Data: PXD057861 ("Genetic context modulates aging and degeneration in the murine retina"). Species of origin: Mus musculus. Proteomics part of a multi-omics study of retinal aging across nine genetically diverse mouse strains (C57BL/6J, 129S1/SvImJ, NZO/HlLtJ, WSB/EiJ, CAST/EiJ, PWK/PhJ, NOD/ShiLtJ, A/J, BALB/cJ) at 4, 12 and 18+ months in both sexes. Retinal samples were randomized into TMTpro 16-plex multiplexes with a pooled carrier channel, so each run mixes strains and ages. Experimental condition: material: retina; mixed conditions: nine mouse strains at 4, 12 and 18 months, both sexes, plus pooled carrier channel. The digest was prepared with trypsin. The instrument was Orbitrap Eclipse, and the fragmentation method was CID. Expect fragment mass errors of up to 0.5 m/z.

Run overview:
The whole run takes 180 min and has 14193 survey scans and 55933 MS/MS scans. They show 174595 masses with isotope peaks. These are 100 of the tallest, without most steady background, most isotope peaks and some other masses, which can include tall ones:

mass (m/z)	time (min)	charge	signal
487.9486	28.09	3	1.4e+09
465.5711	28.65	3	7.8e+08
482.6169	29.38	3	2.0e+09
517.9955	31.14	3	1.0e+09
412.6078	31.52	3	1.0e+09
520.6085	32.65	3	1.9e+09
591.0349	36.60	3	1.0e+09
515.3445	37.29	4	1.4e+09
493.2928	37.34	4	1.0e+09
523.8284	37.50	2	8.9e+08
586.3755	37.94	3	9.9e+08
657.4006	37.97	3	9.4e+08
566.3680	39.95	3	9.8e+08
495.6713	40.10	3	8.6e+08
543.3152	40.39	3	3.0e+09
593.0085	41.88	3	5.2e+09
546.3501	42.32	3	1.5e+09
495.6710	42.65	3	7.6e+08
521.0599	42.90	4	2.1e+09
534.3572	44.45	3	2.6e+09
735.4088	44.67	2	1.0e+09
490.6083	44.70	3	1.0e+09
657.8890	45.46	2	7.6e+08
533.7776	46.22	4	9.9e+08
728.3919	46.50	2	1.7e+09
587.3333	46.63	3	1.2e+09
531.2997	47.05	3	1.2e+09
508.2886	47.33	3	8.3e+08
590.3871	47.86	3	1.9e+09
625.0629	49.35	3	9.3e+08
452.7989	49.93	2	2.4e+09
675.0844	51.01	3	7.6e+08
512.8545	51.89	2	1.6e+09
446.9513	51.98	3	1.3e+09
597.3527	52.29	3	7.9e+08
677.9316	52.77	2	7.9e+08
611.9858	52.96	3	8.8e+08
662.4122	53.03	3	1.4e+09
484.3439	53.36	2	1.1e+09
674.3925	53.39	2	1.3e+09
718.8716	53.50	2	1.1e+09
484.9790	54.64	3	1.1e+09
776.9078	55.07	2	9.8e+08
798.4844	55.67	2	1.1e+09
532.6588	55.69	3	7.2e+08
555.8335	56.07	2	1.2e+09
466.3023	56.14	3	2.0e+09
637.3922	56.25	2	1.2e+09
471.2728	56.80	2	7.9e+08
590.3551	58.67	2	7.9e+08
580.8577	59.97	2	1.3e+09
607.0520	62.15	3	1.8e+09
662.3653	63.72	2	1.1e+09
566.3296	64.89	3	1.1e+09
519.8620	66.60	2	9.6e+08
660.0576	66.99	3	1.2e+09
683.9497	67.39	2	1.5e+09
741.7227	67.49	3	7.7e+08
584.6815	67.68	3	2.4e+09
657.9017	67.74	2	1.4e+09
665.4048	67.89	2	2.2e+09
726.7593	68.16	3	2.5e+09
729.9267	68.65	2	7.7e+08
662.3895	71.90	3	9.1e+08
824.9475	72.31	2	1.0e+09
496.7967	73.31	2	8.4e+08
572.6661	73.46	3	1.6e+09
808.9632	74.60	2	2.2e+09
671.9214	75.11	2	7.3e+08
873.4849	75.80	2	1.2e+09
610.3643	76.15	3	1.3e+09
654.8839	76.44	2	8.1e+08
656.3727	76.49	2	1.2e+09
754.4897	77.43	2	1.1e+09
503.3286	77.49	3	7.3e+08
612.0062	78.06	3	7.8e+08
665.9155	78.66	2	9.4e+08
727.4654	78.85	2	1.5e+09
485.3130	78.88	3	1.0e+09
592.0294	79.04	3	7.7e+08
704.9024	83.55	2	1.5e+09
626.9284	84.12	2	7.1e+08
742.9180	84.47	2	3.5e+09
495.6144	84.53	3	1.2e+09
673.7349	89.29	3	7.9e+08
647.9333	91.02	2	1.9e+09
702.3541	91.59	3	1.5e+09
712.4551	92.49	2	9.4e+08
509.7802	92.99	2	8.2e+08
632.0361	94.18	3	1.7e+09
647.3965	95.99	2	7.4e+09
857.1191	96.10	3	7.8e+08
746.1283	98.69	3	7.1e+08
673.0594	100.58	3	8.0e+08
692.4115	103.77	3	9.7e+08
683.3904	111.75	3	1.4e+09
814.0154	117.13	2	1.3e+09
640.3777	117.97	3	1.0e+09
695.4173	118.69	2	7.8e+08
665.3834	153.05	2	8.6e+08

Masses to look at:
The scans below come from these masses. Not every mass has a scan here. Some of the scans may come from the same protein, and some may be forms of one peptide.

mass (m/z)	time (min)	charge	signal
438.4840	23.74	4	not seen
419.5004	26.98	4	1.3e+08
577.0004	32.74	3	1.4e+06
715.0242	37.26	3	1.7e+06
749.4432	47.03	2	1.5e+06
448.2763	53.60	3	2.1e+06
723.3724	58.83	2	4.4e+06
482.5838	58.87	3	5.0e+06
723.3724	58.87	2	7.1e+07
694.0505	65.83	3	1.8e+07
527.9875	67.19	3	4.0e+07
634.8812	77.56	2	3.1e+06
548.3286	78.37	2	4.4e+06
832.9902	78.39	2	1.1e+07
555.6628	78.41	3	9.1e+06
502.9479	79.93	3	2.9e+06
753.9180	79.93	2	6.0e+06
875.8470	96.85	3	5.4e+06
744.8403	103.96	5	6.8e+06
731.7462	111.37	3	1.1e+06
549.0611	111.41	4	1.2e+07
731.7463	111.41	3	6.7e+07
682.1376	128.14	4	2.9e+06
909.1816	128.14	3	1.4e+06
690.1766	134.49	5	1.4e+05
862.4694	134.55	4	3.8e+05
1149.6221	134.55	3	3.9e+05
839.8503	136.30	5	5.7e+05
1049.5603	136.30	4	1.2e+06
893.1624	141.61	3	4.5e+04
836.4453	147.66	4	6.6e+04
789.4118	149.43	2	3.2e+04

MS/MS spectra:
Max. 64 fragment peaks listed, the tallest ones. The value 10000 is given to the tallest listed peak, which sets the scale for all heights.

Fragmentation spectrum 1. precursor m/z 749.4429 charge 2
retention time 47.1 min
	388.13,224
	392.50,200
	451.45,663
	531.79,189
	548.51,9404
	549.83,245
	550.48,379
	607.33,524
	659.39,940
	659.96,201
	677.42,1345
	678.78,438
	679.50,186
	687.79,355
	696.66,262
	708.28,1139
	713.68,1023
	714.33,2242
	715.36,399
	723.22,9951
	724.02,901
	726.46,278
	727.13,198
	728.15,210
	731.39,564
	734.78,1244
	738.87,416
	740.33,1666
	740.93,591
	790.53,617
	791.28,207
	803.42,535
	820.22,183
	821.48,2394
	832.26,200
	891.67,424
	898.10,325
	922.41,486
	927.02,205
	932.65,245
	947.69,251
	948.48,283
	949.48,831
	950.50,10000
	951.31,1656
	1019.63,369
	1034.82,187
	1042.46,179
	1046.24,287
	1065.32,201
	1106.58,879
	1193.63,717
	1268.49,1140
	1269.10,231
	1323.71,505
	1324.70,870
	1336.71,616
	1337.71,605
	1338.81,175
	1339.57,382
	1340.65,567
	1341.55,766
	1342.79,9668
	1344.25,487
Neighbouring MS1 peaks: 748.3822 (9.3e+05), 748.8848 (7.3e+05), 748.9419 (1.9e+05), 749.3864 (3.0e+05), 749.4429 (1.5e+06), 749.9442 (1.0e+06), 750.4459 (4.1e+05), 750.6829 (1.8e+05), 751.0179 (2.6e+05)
Candidate: [+304.2071]-SSQTLEPK[+304.2071] (confident, 99%)
Protein: Synaptojanin-1 (Synj1, Q8CHC4)
Fragment assignments: {"b6": 950.50, "y2": 548.51, "b5": 821.48, "prec-H2O++": 740.33, "b6 13C": 951.31, "y3": 677.42, "b4": 708.28, "y3-H2O": 659.39, "y7": 1106.58, "y4": 790.53, "b5-H2O": 803.42, "b3": 607.33, "y5": 891.67, "b6-H2O": 932.65}

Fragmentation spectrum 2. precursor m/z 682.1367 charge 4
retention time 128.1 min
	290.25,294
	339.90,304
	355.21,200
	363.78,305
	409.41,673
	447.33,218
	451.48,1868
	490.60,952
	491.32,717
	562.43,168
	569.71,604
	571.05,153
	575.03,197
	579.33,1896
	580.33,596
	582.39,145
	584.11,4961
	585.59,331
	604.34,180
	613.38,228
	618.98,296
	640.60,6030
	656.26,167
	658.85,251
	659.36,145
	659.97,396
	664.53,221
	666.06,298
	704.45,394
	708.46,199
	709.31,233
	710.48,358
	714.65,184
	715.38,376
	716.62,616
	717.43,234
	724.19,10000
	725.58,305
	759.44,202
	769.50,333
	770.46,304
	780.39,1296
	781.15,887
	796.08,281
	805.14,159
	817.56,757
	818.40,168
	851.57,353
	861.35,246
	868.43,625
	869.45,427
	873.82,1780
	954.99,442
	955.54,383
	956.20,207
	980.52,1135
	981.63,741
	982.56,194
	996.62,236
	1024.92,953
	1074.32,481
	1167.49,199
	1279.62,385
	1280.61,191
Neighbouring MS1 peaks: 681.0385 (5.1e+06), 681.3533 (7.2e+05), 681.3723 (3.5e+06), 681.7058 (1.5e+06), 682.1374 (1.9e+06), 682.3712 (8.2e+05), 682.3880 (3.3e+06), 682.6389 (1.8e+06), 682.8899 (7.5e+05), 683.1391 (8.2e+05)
Candidate: [+304.2071]-AAPC[+57.0215]IYWLPLTESQIVQK[+304.2071] (confident, 99%)
Protein: Apoptotic chromatin condensation inducer in the nucleus (Acin1, Q9JIX8)
Fragment assignments: {"y10++": 724.19, "b8++": 640.60, "b7++": 584.11, "y2": 579.33, "y1": 451.48, "y12++": 873.82, "y11++": 780.39, "b6": 980.52, "b15++": 1024.92, "b5": 817.56, "b6 13C": 981.63, "y2 13C": 580.33, "b16++": 1074.32, "y13++": 954.99, "b4": 704.45, "b8": 1279.62, "y3++": 339.90, "y8++": 618.98, "y2++": 290.25, "b11++": 796.08, "b2": 447.33, "b8 13C": 1280.61, "b5 13C": 818.40}

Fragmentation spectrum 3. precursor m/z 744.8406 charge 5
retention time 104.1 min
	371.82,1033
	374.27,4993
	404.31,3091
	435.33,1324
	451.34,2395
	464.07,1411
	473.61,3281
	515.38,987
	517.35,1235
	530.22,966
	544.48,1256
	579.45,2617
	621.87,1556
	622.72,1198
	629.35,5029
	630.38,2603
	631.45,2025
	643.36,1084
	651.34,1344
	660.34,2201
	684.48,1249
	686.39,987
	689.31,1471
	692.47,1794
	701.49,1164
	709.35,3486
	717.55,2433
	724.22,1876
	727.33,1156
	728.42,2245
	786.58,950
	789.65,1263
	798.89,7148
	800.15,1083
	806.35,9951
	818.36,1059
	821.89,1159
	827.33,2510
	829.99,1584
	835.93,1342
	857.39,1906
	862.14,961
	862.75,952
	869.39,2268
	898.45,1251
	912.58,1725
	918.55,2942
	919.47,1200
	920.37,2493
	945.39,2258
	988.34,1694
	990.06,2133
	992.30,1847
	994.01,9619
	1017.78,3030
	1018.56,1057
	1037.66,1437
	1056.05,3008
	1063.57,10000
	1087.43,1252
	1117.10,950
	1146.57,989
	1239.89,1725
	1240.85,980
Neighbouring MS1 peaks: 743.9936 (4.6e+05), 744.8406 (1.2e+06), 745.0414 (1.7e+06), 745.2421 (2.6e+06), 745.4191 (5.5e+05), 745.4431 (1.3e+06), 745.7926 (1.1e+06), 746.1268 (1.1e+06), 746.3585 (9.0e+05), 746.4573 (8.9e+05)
Candidate: [+304.2071]-GPAVLPEPLK[+304.2071]PQAAFPQQPSLPTPAQK[+304.2071] (confident, 99%)
Protein: Synaptojanin-1 (Synj1, Q8CHC4)
Fragment assignments: {"b15++": 1063.57, "b10++": 806.35, "y22+++": 994.01, "b4": 629.35, "y4++": 374.27, "y6++": 473.61, "y17++": 1056.05, "b12++ or y20+++": 918.55, "y2": 579.45, "b4 13C": 630.38, "y1": 451.34, "y6 or b13-H2O++": 945.39, "b18++": 1239.89, "y9++": 621.87, "b3": 530.22}

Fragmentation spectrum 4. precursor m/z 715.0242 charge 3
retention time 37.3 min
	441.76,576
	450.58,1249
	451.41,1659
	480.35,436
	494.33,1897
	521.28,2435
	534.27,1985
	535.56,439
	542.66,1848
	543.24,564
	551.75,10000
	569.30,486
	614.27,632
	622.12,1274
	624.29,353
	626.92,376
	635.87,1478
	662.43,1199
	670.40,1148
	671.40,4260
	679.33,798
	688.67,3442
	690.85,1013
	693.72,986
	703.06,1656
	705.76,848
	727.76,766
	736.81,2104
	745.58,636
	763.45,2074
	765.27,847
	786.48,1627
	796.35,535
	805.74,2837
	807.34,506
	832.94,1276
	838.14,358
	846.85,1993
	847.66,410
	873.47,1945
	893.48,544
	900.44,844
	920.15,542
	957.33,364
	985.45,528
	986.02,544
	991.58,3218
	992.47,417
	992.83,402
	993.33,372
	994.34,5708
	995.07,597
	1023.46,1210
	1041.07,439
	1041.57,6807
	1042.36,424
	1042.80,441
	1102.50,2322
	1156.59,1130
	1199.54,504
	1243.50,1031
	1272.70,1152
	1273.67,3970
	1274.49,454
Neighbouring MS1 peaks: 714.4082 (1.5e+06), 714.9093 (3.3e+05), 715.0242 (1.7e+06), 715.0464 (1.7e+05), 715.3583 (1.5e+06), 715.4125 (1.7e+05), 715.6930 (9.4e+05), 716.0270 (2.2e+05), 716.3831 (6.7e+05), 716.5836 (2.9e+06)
Candidate: [+304.2071]-GGDGATHSDPASDGYK[+304.2071] (confident, 99%)
Protein: Ensconsin (Map7, O88735)
Fragment assignments: {"b9++": 551.75, "y7": 1041.57, "y3": 671.40, "y13++": 805.74, "y7++": 521.28, "b9": 1102.50, "b13++": 736.81, "b6": 763.45, "b15++": 846.85, "b3": 534.27, "y5": 873.47, "b8++": 494.33, "y1": 451.41, "y4": 786.48, "b11++": 635.87, "y7-H2O": 1023.46, "b5": 662.43, "b12-H2O++": 670.40, "y8": 1156.59, "y9": 1243.50, "y10++": 690.85, "b14++": 765.27, "b7": 900.44, "b12++": 679.33, "b10": 1199.54, "b11-H2O++": 626.92}

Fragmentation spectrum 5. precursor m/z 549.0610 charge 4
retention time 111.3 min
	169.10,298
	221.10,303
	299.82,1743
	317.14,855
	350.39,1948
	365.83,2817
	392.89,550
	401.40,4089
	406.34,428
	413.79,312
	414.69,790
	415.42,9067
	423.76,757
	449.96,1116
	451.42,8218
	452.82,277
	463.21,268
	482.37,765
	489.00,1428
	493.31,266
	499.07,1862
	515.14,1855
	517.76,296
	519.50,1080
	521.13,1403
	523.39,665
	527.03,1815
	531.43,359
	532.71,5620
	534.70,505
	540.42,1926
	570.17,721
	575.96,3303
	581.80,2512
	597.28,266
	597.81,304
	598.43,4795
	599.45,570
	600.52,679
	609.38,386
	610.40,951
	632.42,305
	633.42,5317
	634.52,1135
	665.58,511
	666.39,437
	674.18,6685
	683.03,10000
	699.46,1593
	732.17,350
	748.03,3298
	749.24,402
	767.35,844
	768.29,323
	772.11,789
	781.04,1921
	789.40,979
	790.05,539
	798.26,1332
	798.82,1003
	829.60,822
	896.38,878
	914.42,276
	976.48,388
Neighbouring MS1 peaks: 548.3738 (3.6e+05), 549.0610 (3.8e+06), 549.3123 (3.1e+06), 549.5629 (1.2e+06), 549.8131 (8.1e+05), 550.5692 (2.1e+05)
Candidate: [+304.2071]-TLNPVFNEQFTFK[+304.2071] (confident, 99%)
Protein: Synaptotagmin-1 (Syt1, P46096)
Fragment assignments: {"y8++": 683.03, "b5++": 415.42, "y1": 451.42, "b9++ or y8-H2O++": 674.18, "b3": 633.42, "y2": 598.43, "b10++": 748.03, "b4++": 365.83, "y3++": 350.39, "y10++": 781.04, "y2++": 299.82, "y3": 699.46, "b6++": 489.00, "b11++": 798.26, "b3 13C": 634.52, "b2": 519.50, "b11-H2O++": 789.40, "b8++": 610.40, "y4++": 423.76, "y2 13C": 599.45, "b1": 406.34, "b6": 976.48, "y7++": 609.38}

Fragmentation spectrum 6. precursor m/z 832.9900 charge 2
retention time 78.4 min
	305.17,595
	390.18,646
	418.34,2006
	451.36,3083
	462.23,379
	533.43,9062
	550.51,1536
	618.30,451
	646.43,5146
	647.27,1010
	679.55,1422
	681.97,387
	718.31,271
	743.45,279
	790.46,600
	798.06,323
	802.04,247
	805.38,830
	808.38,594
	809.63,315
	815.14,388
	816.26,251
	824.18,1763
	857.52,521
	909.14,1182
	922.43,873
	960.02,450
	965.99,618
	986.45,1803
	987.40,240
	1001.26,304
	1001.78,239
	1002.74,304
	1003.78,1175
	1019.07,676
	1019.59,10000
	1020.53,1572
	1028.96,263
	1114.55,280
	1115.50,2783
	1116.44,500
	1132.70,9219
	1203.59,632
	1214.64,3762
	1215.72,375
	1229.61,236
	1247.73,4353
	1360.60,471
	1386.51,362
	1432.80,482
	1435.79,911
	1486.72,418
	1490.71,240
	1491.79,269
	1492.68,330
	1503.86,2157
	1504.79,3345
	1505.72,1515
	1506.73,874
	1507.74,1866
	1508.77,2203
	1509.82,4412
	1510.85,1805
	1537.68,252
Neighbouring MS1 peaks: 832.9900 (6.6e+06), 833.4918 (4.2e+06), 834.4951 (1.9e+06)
Candidate: [+304.2071]-IDLPNEEVK[+304.2071] (confident, 99%)
Protein: Synaptojanin-1 (Synj1, Q8CHC4)
Fragment assignments: {"y6": 1019.59, "y7": 1132.70, "b2": 533.43, "b3": 646.43, "y8": 1247.73, "b8": 1214.64, "y1": 451.36, "b7": 1115.50, "b1": 418.34, "b6": 986.45, "prec-H2O++": 824.18, "y6 13C": 1020.53, "y2": 550.51, "y3": 679.55, "b3 13C": 647.27, "y5": 922.43, "y4-H2O": 790.46, "y4": 808.38, "b5": 857.52, "b7 13C": 1116.44, "a3": 618.30, "b8 13C": 1215.72, "b4": 743.45, "b6 13C": 987.40, "y8-H2O": 1229.61}

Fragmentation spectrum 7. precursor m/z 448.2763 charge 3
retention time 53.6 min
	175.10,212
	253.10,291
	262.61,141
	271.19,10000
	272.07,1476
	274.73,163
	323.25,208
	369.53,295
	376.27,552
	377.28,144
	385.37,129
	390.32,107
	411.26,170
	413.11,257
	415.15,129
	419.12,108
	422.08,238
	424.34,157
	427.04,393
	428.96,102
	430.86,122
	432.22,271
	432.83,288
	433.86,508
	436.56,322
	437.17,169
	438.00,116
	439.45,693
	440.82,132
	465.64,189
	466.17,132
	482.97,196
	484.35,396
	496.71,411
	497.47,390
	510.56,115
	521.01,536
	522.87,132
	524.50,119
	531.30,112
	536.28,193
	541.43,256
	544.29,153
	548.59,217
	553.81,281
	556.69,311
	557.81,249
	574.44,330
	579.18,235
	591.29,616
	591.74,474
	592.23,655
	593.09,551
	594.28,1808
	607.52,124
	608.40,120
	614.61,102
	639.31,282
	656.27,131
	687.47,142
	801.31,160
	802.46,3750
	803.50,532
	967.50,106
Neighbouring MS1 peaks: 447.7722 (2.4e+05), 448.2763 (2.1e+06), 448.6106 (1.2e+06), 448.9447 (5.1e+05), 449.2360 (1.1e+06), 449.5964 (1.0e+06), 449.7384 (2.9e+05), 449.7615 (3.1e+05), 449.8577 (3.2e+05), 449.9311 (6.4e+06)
Candidate: [+304.2071]-APTIDIRPR (probable, 90%)
Protein: Gamma-aminobutyric acid receptor subunit gamma-2 (Gabrg2, P22723)
Fragment assignments: {"y4++": 271.19, "b5": 802.46, "b1": 376.27, "b5 13C": 803.50, "y8++": 484.35, "b3": 574.44, "y4": 541.43, "y1": 175.10, "b1 13C": 377.28}

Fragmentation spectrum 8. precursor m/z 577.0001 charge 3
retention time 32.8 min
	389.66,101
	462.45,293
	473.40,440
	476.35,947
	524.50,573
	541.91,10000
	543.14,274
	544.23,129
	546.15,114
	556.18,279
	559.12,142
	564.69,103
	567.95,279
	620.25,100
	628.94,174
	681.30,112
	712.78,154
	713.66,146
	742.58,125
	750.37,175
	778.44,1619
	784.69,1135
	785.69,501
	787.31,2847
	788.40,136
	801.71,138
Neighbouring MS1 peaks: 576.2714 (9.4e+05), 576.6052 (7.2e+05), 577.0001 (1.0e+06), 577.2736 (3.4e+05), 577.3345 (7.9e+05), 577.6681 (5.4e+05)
Candidate: [+304.2071]-PAPPQRPPPPSGAR (likely, 70%)
Protein: Synaptojanin-1 (Synj1, Q8CHC4), if the peptide is right
Fragment assignments: {"b6++": 476.35, "b2": 473.40}

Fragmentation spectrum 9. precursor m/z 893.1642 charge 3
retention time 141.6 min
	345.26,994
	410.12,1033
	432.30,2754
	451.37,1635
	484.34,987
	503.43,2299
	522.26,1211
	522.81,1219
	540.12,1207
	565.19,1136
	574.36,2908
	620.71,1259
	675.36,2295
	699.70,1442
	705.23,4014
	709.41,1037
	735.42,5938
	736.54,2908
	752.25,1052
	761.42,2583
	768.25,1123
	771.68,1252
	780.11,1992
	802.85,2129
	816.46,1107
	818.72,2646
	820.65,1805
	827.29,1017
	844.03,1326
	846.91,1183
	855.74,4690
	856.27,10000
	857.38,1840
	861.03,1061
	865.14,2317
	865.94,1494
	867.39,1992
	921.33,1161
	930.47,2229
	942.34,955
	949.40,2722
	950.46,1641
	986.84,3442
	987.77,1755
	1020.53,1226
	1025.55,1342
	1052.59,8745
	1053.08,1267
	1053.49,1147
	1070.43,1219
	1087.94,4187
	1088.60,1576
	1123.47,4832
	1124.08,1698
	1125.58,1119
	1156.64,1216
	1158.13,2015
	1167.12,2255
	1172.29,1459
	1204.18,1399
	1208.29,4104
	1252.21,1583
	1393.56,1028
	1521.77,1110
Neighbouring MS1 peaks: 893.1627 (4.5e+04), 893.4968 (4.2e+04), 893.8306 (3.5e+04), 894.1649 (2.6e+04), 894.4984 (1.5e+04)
Candidate: [+304.2071]-GTVLPVATIQNASTAMLMAASVAR (confident, 99%)
Protein: Zinc finger protein 687 (Znf687, Q9D2D7)
Fragment assignments: {"b15-H2O++": 856.27, "b18++": 1052.59, "b12++": 735.42, "b20++": 1123.47, "b19++": 1087.94, "y7": 705.23, "b17++": 986.84, "y6": 574.36, "y4": 432.30, "y9": 949.40, "y15++": 761.42, "b15++": 865.14, "y5": 503.43, "b4": 675.36, "b21++": 1167.12, "b16++": 930.47, "b14-H2O++": 820.65, "y9 13C": 950.46, "b23++": 1252.21, "b8-H2O": 1025.55, "y10": 1020.53, "b9": 1156.64, "y15": 1521.77, "y14": 1393.56, "y3": 345.26}

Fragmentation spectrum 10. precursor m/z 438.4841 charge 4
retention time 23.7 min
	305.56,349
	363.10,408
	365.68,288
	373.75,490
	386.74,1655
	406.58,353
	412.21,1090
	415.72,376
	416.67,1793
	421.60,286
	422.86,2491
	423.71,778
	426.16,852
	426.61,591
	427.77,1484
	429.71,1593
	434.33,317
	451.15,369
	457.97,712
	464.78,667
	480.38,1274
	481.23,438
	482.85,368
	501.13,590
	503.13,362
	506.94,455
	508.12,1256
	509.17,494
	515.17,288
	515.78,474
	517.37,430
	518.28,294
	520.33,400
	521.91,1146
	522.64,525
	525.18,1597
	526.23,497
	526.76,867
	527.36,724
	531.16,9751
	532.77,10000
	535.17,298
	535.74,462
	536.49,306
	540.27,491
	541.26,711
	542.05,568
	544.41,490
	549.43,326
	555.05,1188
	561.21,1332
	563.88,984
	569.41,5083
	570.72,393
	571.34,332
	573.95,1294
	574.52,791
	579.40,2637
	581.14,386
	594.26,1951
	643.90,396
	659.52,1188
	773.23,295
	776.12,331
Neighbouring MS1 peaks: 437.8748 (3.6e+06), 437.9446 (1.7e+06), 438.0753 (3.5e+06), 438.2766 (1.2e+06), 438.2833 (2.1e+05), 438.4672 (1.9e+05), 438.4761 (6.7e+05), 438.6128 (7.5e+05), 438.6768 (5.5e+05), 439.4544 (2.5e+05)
Candidate: no reliable match

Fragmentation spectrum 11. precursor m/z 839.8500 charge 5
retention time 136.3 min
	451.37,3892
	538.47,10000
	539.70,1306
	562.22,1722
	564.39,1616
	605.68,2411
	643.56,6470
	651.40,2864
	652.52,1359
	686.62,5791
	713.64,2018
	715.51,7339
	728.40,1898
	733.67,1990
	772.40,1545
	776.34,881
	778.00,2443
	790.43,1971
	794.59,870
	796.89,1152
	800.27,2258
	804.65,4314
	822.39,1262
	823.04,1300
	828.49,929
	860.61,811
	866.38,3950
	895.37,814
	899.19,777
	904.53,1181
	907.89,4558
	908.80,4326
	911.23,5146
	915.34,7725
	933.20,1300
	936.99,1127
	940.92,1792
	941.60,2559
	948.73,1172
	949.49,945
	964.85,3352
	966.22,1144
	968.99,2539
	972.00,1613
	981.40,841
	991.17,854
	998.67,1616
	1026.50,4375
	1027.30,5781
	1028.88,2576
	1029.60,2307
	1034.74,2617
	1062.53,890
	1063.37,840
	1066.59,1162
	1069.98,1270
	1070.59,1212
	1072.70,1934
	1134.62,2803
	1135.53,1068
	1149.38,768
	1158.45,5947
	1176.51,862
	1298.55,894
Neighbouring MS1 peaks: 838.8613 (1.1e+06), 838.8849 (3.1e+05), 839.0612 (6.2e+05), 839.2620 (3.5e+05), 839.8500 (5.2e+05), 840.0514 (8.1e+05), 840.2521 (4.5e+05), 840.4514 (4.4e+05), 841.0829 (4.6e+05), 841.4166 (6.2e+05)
Candidate: [+304.2071]-K[+304.2071]TTDEELEEMLESGNPAIFTSGIIDSQISK[+304.2071] (probable, 90%)
Protein: Syntaxin-3 (Stx3, Q64704)
Fragment assignments: {"y2": 538.47, "b15++": 1158.45, "b10++": 907.89, "y17++": 1026.50, "y5": 866.38, "y1": 451.37, "b11++": 964.85, "y3": 651.40, "y19++": 1134.62, "b8++": 778.00, "b7++": 713.64, "b13++": 1072.70, "y15++": 940.92, "y3 13C": 652.52, "y18++": 1069.98, "b18++": 1298.55, "y6": 981.40, "b10-H2O++": 899.19, "b15-H2O++": 1149.38}

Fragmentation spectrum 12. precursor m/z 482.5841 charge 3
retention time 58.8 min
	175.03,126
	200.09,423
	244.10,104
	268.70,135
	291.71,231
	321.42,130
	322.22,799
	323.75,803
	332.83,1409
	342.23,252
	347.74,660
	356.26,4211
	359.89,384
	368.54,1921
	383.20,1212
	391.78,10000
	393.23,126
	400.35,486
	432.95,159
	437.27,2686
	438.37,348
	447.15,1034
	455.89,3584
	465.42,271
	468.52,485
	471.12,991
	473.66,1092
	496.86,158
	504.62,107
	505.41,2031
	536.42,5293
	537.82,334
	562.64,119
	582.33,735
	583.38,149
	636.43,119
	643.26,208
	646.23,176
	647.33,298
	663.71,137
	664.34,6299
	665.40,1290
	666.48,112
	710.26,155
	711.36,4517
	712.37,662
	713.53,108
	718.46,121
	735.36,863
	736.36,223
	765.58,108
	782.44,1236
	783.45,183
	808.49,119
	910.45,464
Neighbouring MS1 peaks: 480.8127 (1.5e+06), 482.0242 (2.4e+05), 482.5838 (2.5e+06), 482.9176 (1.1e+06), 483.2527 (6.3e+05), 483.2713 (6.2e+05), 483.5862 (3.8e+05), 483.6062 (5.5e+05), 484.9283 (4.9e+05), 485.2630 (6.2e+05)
Candidate: [+304.2071]-YNEAQVDFR (confident, 99%)
Protein: Syntaxin-3 (Stx3, Q64704)
Fragment assignments: {"b4++": 391.78, "y5": 664.34, "y4": 536.42, "b3": 711.36, "b3++": 356.26, "b5++": 455.89, "y3": 437.27, "b6++": 505.41, "y6++": 368.54, "y5++": 332.83, "y5 13C": 665.40, "b4": 782.44, "y6": 735.36, "y5-H2O++": 323.75, "y2": 322.22, "b2": 582.33, "b3 13C": 712.37, "b5": 910.45, "y3 13C": 438.37, "y5-NH3": 647.33, "b2++": 291.71, "y6 13C": 736.36, "b4 13C": 783.45, "b2 13C": 583.38}

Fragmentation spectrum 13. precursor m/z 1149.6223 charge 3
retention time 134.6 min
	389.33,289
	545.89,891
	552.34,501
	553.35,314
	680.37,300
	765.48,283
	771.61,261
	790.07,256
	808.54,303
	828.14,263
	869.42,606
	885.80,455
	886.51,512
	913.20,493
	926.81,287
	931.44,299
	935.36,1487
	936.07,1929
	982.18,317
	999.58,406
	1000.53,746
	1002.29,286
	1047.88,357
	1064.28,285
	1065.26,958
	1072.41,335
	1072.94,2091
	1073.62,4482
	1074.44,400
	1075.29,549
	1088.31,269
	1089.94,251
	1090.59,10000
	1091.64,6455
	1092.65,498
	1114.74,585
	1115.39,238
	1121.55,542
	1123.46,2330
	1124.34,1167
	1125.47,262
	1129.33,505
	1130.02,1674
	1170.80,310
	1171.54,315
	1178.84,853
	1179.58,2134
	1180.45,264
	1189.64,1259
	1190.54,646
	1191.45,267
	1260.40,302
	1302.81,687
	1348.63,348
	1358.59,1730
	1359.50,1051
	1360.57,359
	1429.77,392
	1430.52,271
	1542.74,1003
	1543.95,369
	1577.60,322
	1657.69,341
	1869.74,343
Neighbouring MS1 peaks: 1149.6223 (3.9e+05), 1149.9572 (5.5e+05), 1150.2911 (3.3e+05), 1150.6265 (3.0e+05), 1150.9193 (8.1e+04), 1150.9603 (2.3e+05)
Candidate: [+304.2071]-YNTDAMSTAVALNNVQFLVPIDGGVTK[+304.2071] (confident, 99%)
Protein: SH3-containing GRB2-like protein 3-interacting protein 1 (Sgip1, Q8VD37)
Fragment assignments: {"y8": 1090.59, "y8 13C": 1091.64, "b19++": 1179.58, "b17++": 1072.94, "b10": 1358.59, "b18++ or y19++": 1130.02, "b15++": 935.36, "y9": 1189.64, "b10 13C": 1359.50, "b12": 1542.74, "y8++": 545.89, "y10": 1302.81, "y9 13C": 1190.54, "b5": 869.42, "y2": 552.34, "b16++": 999.58, "b11": 1429.77, "y5": 765.48}

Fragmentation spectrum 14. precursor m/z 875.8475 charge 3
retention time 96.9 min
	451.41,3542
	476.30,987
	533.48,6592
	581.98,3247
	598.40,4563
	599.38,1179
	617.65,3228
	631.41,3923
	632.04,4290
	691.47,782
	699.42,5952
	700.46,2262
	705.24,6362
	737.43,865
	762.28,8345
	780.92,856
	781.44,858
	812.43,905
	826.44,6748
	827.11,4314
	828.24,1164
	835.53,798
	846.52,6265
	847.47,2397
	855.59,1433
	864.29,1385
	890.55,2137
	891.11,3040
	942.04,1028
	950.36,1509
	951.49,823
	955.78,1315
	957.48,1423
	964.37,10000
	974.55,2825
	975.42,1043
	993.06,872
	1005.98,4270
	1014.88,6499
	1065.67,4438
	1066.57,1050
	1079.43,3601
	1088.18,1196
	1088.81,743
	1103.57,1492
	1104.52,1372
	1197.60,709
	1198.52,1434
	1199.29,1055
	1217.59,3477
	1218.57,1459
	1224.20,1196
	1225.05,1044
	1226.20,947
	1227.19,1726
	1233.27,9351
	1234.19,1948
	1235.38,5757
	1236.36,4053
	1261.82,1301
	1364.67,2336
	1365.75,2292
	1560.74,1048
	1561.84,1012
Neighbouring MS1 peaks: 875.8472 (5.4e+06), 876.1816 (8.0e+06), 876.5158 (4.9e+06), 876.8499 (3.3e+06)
Relative to scan 5, this peptide measures about 432.31 Da heavier. The peaks in common include that scan's y1, y2, y3 and y10++. Shifted by that mass, divided by the ion's charge: that scan's b3 to 1065.67 (b4 here), b4++ to 581.98 (b5++ here), b5++ to 631.41 (b6++ here), b6++ to 705.24 (b7++ here), b8++ to 826.44 (b9++ here).
Candidate: [+304.2071]-K[+304.2071]TLNPVFNEQFTFK[+304.2071] (confident, 99%)
Protein: Synaptotagmin-1 (Syt1, P46096)
Fragment assignments: {"b11++": 964.37, "b8++": 762.28, "b9++": 826.44, "b4++": 533.48, "b12++": 1014.88, "b7++": 705.24, "y4": 846.52, "y3": 699.42, "y2": 598.40, "b4": 1065.67, "b6++": 631.41, "y1": 451.41, "y7": 1217.59, "b5++": 581.98, "y5": 974.55, "y4 13C": 847.47, "y8": 1364.67, "y8 13C": 1365.75, "y3 13C": 700.46, "b10++": 890.55, "y6": 1103.57, "y7 13C": 1218.57, "y5-NH3": 957.48, "b6": 1261.82, "b13++": 1088.18, "y2 13C": 599.38, "b4 13C": 1066.57, "y10": 1560.74, "y5 13C": 975.42, "y10 13C": 1561.84, "b3++": 476.30, "b1": 737.43, "y10++": 780.92}

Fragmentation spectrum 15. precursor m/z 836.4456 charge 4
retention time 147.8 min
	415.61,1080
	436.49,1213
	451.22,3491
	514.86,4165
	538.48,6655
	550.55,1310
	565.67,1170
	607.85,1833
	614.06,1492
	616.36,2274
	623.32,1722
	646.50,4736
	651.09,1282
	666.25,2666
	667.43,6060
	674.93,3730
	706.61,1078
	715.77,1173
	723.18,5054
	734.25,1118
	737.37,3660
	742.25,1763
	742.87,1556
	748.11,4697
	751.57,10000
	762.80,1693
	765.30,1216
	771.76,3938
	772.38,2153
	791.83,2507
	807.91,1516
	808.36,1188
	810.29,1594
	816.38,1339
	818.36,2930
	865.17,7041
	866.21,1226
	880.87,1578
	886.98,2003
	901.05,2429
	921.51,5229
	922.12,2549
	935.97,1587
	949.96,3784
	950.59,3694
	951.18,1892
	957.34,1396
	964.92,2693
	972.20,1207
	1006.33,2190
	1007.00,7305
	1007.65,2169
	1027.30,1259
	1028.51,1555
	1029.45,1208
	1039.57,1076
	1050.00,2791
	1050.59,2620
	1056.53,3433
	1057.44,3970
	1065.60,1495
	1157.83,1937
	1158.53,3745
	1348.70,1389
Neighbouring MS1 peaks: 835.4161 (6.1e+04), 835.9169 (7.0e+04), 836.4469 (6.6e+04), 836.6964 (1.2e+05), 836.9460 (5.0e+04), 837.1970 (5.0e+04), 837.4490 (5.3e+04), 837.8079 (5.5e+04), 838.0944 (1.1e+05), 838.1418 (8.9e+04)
Candidate: [+304.2071]-MPIPELDLSELEGLGLSDTPTYESK[+304.2071] (confident, 99%)
Protein: Protein AF1q (Mllt11, P97783)
Fragment assignments: {"y11++": 751.57, "b16++": 1007.00, "b13++": 865.17, "y2": 538.48, "y3": 667.43, "b14++": 921.51, "y10++": 723.18, "b3": 646.50, "y6++": 514.86, "b15++": 949.96, "b19++": 1158.53, "y1": 451.22, "b17++": 1050.00, "y14++": 901.05, "y6": 1028.51, "y12++": 807.91, "y17++": 1065.60, "b1": 436.49, "y6 13C": 1029.45}

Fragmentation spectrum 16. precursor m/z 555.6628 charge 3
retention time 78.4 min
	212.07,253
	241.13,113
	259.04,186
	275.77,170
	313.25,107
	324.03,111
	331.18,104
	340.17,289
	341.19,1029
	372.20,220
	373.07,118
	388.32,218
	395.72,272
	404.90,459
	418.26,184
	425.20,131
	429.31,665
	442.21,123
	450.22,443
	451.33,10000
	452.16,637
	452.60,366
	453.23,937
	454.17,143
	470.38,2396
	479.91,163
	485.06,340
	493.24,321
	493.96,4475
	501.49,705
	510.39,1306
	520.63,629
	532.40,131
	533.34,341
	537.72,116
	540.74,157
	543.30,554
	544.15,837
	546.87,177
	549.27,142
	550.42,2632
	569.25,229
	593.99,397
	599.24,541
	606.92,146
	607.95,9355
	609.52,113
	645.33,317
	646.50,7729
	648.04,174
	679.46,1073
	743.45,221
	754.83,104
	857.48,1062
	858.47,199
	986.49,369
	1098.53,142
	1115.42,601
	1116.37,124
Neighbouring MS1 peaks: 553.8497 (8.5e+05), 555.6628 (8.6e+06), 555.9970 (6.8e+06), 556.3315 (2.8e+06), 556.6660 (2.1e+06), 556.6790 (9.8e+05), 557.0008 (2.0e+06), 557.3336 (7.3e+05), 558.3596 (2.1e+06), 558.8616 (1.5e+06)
The same neutral mass as scan 6, at another charge and at about the same time. Recurring here: that scan's b2, b3, b4, b5, b6, y1, y2 and y3.
Candidate: [+304.2071]-IDLPNEEVK[+304.2071] (confident, 99%)
Protein: Synaptojanin-1 (Synj1, Q8CHC4)
Fragment assignments: {"y1": 451.33, "b8++": 607.95, "b3": 646.50, "b6++": 493.96, "y2": 550.42, "y6++": 510.39, "y3": 679.46, "b5": 857.48, "y5-NH3++ or y5-H2O++": 453.23, "y6-H2O++": 501.49, "b5++": 429.31, "y1 13C": 452.16, "y4++": 404.90, "b6": 986.49, "b2": 533.34, "y3++": 340.17, "y4-H2O++": 395.72, "b4": 743.45, "b4++": 372.20, "b5 13C": 858.47}

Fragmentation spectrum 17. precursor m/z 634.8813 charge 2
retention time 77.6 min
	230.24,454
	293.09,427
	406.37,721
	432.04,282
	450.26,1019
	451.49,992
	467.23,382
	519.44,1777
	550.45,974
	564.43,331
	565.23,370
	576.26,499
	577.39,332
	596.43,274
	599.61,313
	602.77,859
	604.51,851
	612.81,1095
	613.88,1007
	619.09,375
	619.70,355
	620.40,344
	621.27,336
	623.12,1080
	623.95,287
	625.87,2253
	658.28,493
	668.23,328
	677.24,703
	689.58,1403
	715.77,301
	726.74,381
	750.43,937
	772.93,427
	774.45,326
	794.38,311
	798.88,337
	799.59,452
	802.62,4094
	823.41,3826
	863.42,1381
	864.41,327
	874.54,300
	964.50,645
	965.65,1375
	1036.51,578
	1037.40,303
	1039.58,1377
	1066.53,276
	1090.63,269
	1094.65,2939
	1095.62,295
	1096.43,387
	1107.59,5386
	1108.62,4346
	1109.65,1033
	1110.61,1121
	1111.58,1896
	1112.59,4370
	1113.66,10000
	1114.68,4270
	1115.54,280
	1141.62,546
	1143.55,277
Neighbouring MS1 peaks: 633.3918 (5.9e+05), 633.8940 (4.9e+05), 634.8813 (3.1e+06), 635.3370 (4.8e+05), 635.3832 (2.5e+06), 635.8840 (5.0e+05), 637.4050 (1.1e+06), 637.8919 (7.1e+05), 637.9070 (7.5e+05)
Candidate: [+304.2071]-TLIGIYER (confident, 98%)
Protein: IQ motif and SEC7 domain-containing protein 1 (Iqsec1, Q8R0S2)
Fragment assignments: {"b5": 802.62, "b7": 1094.65, "prec-H2O++": 625.87, "b2": 519.44, "b4": 689.58, "y7": 863.42, "b6": 965.65, "y3-NH3": 450.26, "y6": 750.43, "a3": 604.51, "b1": 406.37, "y3": 467.23, "y5-NH3": 620.40, "y7 13C": 864.41, "b7 13C": 1095.62}

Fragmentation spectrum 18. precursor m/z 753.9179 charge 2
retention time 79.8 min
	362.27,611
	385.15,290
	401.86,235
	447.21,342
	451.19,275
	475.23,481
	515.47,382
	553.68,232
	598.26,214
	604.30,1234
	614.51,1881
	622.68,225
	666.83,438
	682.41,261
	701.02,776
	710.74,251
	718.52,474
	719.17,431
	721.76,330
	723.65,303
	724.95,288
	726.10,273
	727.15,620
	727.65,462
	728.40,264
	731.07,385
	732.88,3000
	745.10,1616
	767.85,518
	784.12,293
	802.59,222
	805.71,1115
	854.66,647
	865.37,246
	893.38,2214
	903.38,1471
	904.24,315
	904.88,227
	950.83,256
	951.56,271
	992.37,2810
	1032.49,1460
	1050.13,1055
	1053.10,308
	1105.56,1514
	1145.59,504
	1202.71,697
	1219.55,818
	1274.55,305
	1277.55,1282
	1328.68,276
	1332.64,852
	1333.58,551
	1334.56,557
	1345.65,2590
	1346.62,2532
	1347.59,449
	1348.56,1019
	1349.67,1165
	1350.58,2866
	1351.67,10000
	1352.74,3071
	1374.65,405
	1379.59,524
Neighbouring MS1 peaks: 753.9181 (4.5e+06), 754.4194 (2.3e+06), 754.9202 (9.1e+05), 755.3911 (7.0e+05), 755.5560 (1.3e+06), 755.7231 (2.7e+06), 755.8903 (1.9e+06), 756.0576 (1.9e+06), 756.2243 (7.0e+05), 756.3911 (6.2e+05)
Candidate: [+304.2071]-GIEC[+57.0215]EVINLR (confident, 99%)
Protein: Pyruvate dehydrogenase E1 component subunit beta, mitochondrial (Pdhb, Q9D051)
Fragment assignments: {"b6": 992.37, "b5": 893.38, "y5": 614.51, "prec-H2O++": 745.10, "b7": 1105.56, "y7": 903.38, "y8": 1032.49, "b3": 604.30, "b9": 1332.64, "b8": 1219.55, "b1": 362.27, "b9 13C": 1333.58, "y9": 1145.59, "b2": 475.23, "a2": 447.21, "y7 13C": 904.24, "y3-NH3": 385.15, "a5": 865.37}

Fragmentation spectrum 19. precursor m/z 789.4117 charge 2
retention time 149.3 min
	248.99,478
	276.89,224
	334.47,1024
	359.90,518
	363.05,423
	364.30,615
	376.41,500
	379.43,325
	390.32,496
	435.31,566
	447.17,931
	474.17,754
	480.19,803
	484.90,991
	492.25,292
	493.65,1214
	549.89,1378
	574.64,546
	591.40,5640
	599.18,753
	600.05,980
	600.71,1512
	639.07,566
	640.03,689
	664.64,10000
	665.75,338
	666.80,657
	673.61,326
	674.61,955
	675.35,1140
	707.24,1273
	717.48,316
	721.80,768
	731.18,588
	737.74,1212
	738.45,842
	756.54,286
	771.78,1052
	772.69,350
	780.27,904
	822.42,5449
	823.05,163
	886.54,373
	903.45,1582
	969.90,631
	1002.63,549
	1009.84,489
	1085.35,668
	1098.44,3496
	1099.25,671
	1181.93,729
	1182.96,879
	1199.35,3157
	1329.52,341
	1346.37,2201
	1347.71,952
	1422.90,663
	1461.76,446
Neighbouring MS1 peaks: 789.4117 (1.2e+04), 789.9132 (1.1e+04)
Candidate: [+304.2071]-AAEVFFETFNV (confident, 99%)
Protein: Beta-centractin (Actr1b, Q8R5C5) (or a close relative)
Fragment assignments: {"b5": 822.42, "b7": 1098.44, "y7": 903.45, "b4": 675.35, "b2": 447.17, "prec-H2O++": 780.27, "y4": 480.19, "b7 13C": 1099.25}

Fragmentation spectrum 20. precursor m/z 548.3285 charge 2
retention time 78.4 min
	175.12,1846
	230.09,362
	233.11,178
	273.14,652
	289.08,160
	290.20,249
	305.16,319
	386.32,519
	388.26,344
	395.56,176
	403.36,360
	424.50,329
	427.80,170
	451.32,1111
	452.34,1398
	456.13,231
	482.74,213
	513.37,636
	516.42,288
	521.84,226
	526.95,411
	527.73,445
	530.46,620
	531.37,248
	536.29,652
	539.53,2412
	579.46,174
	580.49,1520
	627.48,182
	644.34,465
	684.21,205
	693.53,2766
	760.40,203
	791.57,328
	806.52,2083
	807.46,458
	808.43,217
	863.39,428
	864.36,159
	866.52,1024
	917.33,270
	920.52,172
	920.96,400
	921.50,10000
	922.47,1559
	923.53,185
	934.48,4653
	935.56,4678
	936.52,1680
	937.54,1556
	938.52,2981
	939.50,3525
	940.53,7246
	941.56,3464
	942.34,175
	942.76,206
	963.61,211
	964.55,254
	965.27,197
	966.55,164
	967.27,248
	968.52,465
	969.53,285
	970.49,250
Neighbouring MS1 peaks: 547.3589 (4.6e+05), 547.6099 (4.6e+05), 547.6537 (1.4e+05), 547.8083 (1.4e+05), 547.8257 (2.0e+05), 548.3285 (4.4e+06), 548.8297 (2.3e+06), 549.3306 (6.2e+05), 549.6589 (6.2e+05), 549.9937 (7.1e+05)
Candidate: [+304.2071]-GAFLIDR (likely, 80%)
Protein: BTB/POZ domain-containing protein KCTD9 (Kctd9, Q80UN1), if the peptide is right
Fragment assignments: {"b6": 921.50, "b4": 693.53, "prec-H2O++": 539.53, "b5": 806.52, "y1": 175.12, "b6 13C": 922.47, "b3": 580.49, "y2-NH3": 273.14, "b5 13C": 807.46, "y3": 403.36, "y4": 516.42, "y2": 290.20}

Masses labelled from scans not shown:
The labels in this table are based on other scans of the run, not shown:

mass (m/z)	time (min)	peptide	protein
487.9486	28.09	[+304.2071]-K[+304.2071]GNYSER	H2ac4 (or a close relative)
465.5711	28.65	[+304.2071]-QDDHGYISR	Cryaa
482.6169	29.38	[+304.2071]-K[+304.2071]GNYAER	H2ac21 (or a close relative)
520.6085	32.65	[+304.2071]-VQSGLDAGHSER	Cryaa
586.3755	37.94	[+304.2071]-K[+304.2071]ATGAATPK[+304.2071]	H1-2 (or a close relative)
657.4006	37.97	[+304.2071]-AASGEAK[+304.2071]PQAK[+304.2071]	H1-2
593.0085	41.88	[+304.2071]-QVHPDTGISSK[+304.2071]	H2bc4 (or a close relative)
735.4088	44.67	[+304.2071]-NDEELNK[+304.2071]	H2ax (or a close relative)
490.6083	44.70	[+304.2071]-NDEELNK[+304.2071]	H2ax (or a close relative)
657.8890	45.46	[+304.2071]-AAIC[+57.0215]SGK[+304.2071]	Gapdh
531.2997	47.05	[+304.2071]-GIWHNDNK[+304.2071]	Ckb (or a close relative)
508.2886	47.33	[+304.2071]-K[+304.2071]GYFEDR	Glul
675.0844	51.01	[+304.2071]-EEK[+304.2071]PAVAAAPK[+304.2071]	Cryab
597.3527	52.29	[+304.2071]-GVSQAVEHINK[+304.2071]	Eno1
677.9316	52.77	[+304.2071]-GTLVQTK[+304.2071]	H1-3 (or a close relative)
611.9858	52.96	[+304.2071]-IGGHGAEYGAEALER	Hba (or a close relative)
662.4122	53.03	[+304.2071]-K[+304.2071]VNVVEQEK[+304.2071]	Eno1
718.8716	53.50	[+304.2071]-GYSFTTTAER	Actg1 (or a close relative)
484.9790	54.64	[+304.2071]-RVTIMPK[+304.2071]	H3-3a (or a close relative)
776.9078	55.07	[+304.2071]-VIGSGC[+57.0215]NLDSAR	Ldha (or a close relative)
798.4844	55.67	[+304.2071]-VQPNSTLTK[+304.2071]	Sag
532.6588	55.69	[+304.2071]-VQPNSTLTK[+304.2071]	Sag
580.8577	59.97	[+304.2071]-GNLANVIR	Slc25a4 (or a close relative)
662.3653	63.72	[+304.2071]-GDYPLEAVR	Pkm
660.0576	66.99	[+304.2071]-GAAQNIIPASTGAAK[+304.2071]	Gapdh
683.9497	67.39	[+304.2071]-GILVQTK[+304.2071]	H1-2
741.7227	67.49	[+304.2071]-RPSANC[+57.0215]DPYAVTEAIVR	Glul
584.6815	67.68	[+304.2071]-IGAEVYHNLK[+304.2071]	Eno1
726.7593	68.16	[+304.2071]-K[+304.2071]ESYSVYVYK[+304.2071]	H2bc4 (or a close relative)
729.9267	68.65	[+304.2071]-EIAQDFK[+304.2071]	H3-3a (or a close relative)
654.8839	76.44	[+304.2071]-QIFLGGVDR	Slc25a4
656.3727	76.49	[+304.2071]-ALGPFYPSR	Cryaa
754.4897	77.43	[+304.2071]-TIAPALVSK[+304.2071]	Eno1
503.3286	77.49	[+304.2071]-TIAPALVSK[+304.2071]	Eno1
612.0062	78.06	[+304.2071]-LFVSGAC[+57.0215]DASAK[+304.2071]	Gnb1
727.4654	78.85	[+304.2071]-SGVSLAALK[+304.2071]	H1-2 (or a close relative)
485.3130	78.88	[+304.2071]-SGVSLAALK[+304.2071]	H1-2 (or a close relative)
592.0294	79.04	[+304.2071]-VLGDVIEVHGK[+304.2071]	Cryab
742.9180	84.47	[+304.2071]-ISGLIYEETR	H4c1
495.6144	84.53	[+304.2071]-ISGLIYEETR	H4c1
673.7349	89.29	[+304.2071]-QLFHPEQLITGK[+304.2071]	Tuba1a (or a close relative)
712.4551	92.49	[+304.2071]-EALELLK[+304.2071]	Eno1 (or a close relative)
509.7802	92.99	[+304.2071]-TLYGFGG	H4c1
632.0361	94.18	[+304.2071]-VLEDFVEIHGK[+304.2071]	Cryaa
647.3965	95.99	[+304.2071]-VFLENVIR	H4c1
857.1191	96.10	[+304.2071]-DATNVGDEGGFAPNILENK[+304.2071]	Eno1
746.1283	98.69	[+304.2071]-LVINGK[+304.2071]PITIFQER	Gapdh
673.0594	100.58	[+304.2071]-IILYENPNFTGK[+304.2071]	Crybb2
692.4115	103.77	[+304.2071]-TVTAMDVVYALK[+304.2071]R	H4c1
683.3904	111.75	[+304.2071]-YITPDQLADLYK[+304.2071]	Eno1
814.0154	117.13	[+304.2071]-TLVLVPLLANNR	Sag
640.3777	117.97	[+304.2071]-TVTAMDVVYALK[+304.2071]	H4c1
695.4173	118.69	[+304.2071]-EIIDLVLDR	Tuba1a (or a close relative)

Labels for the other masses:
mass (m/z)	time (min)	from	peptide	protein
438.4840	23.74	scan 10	unassigned	-
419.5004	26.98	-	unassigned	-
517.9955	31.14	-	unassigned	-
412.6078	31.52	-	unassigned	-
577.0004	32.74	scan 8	[+304.2071]-PAPPQRPPPPSGAR (uncertain)	Synj1, if the peptide is right
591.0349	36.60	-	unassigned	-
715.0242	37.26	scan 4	[+304.2071]-GGDGATHSDPASDGYK[+304.2071]	Map7
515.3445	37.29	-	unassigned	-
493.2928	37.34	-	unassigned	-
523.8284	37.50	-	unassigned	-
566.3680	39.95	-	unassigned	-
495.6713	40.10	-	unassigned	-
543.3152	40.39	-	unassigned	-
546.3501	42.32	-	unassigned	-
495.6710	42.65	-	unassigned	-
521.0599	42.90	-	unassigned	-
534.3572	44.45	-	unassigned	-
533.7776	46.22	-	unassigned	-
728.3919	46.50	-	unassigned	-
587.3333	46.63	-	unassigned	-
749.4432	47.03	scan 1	[+304.2071]-SSQTLEPK[+304.2071]	Synj1
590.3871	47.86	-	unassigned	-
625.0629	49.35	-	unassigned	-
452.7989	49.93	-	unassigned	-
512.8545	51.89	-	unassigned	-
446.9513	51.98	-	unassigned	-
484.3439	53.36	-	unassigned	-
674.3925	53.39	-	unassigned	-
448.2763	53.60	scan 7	[+304.2071]-APTIDIRPR	Gabrg2
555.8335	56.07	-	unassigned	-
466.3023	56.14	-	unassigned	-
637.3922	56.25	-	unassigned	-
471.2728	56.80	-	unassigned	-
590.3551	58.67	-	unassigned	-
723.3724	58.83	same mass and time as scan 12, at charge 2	[+304.2071]-YNEAQVDFR	Stx3
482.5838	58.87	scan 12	[+304.2071]-YNEAQVDFR	Stx3
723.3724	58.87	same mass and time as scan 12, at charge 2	[+304.2071]-YNEAQVDFR	Stx3
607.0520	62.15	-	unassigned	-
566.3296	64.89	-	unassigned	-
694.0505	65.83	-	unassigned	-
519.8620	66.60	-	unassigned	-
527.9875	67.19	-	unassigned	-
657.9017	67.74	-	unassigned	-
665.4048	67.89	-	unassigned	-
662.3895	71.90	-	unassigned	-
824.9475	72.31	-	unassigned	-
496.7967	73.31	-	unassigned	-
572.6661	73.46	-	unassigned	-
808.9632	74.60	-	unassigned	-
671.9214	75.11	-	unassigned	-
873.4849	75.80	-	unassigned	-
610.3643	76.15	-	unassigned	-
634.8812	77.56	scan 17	[+304.2071]-TLIGIYER	Iqsec1
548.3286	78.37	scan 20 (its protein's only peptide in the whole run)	[+304.2071]-GAFLIDR (uncertain)	Kctd9, if the peptide is right (rests on one peptide)
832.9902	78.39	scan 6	[+304.2071]-IDLPNEEVK[+304.2071]	Synj1
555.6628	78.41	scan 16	[+304.2071]-IDLPNEEVK[+304.2071]	Synj1
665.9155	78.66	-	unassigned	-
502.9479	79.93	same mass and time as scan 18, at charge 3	[+304.2071]-GIEC[+57.0215]EVINLR	Pdhb
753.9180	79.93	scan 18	[+304.2071]-GIEC[+57.0215]EVINLR	Pdhb
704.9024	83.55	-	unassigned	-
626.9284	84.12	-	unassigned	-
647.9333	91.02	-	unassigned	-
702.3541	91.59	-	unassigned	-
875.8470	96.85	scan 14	[+304.2071]-K[+304.2071]TLNPVFNEQFTFK[+304.2071]	Syt1
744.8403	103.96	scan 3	[+304.2071]-GPAVLPEPLK[+304.2071]PQAAFPQQPSLPTPAQK[+304.2071]	Synj1
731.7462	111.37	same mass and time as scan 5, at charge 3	[+304.2071]-TLNPVFNEQFTFK[+304.2071]	Syt1
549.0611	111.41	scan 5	[+304.2071]-TLNPVFNEQFTFK[+304.2071]	Syt1
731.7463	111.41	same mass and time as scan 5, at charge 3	[+304.2071]-TLNPVFNEQFTFK[+304.2071]	Syt1
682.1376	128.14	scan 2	[+304.2071]-AAPC[+57.0215]IYWLPLTESQIVQK[+304.2071]	Acin1
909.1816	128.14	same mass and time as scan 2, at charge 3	[+304.2071]-AAPC[+57.0215]IYWLPLTESQIVQK[+304.2071]	Acin1
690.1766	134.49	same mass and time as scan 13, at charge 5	[+304.2071]-YNTDAMSTAVALNNVQFLVPIDGGVTK[+304.2071]	Sgip1
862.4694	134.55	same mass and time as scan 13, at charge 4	[+304.2071]-YNTDAMSTAVALNNVQFLVPIDGGVTK[+304.2071]	Sgip1
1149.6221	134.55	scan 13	[+304.2071]-YNTDAMSTAVALNNVQFLVPIDGGVTK[+304.2071]	Sgip1
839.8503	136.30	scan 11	[+304.2071]-K[+304.2071]TTDEELEEMLESGNPAIFTSGIIDSQISK[+304.2071]	Stx3
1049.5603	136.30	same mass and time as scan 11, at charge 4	[+304.2071]-K[+304.2071]TTDEELEEMLESGNPAIFTSGIIDSQISK[+304.2071]	Stx3
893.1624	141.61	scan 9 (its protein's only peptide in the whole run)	[+304.2071]-GTVLPVATIQNASTAMLMAASVAR	Znf687 (rests on one peptide)
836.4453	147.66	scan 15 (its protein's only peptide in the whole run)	[+304.2071]-MPIPELDLSELEGLGLSDTPTYESK[+304.2071]	Mllt11 (rests on one peptide)
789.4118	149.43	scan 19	[+304.2071]-AAEVFFETFNV	Actr1b (or a close relative)
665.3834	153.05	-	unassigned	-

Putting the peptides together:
- Scans 1, 3, 6 and 16: 3 peptides of Synaptojanin-1 (Synj1, Q8CHC4). These scans cover residues 735-743, 1096-1103 and 1230-1256 of its 1574 residues. Scan 8 may belong here too.
- Scans 5 and 14: 2 peptides of Synaptotagmin-1 (Syt1, P46096). These scans cover residues 200-213 of its 421 residues.
- Scans 11 and 12: 2 peptides of Syntaxin-3 (Stx3, Q64704). These scans cover residues 134-142 and 159-188 of its 289 residues.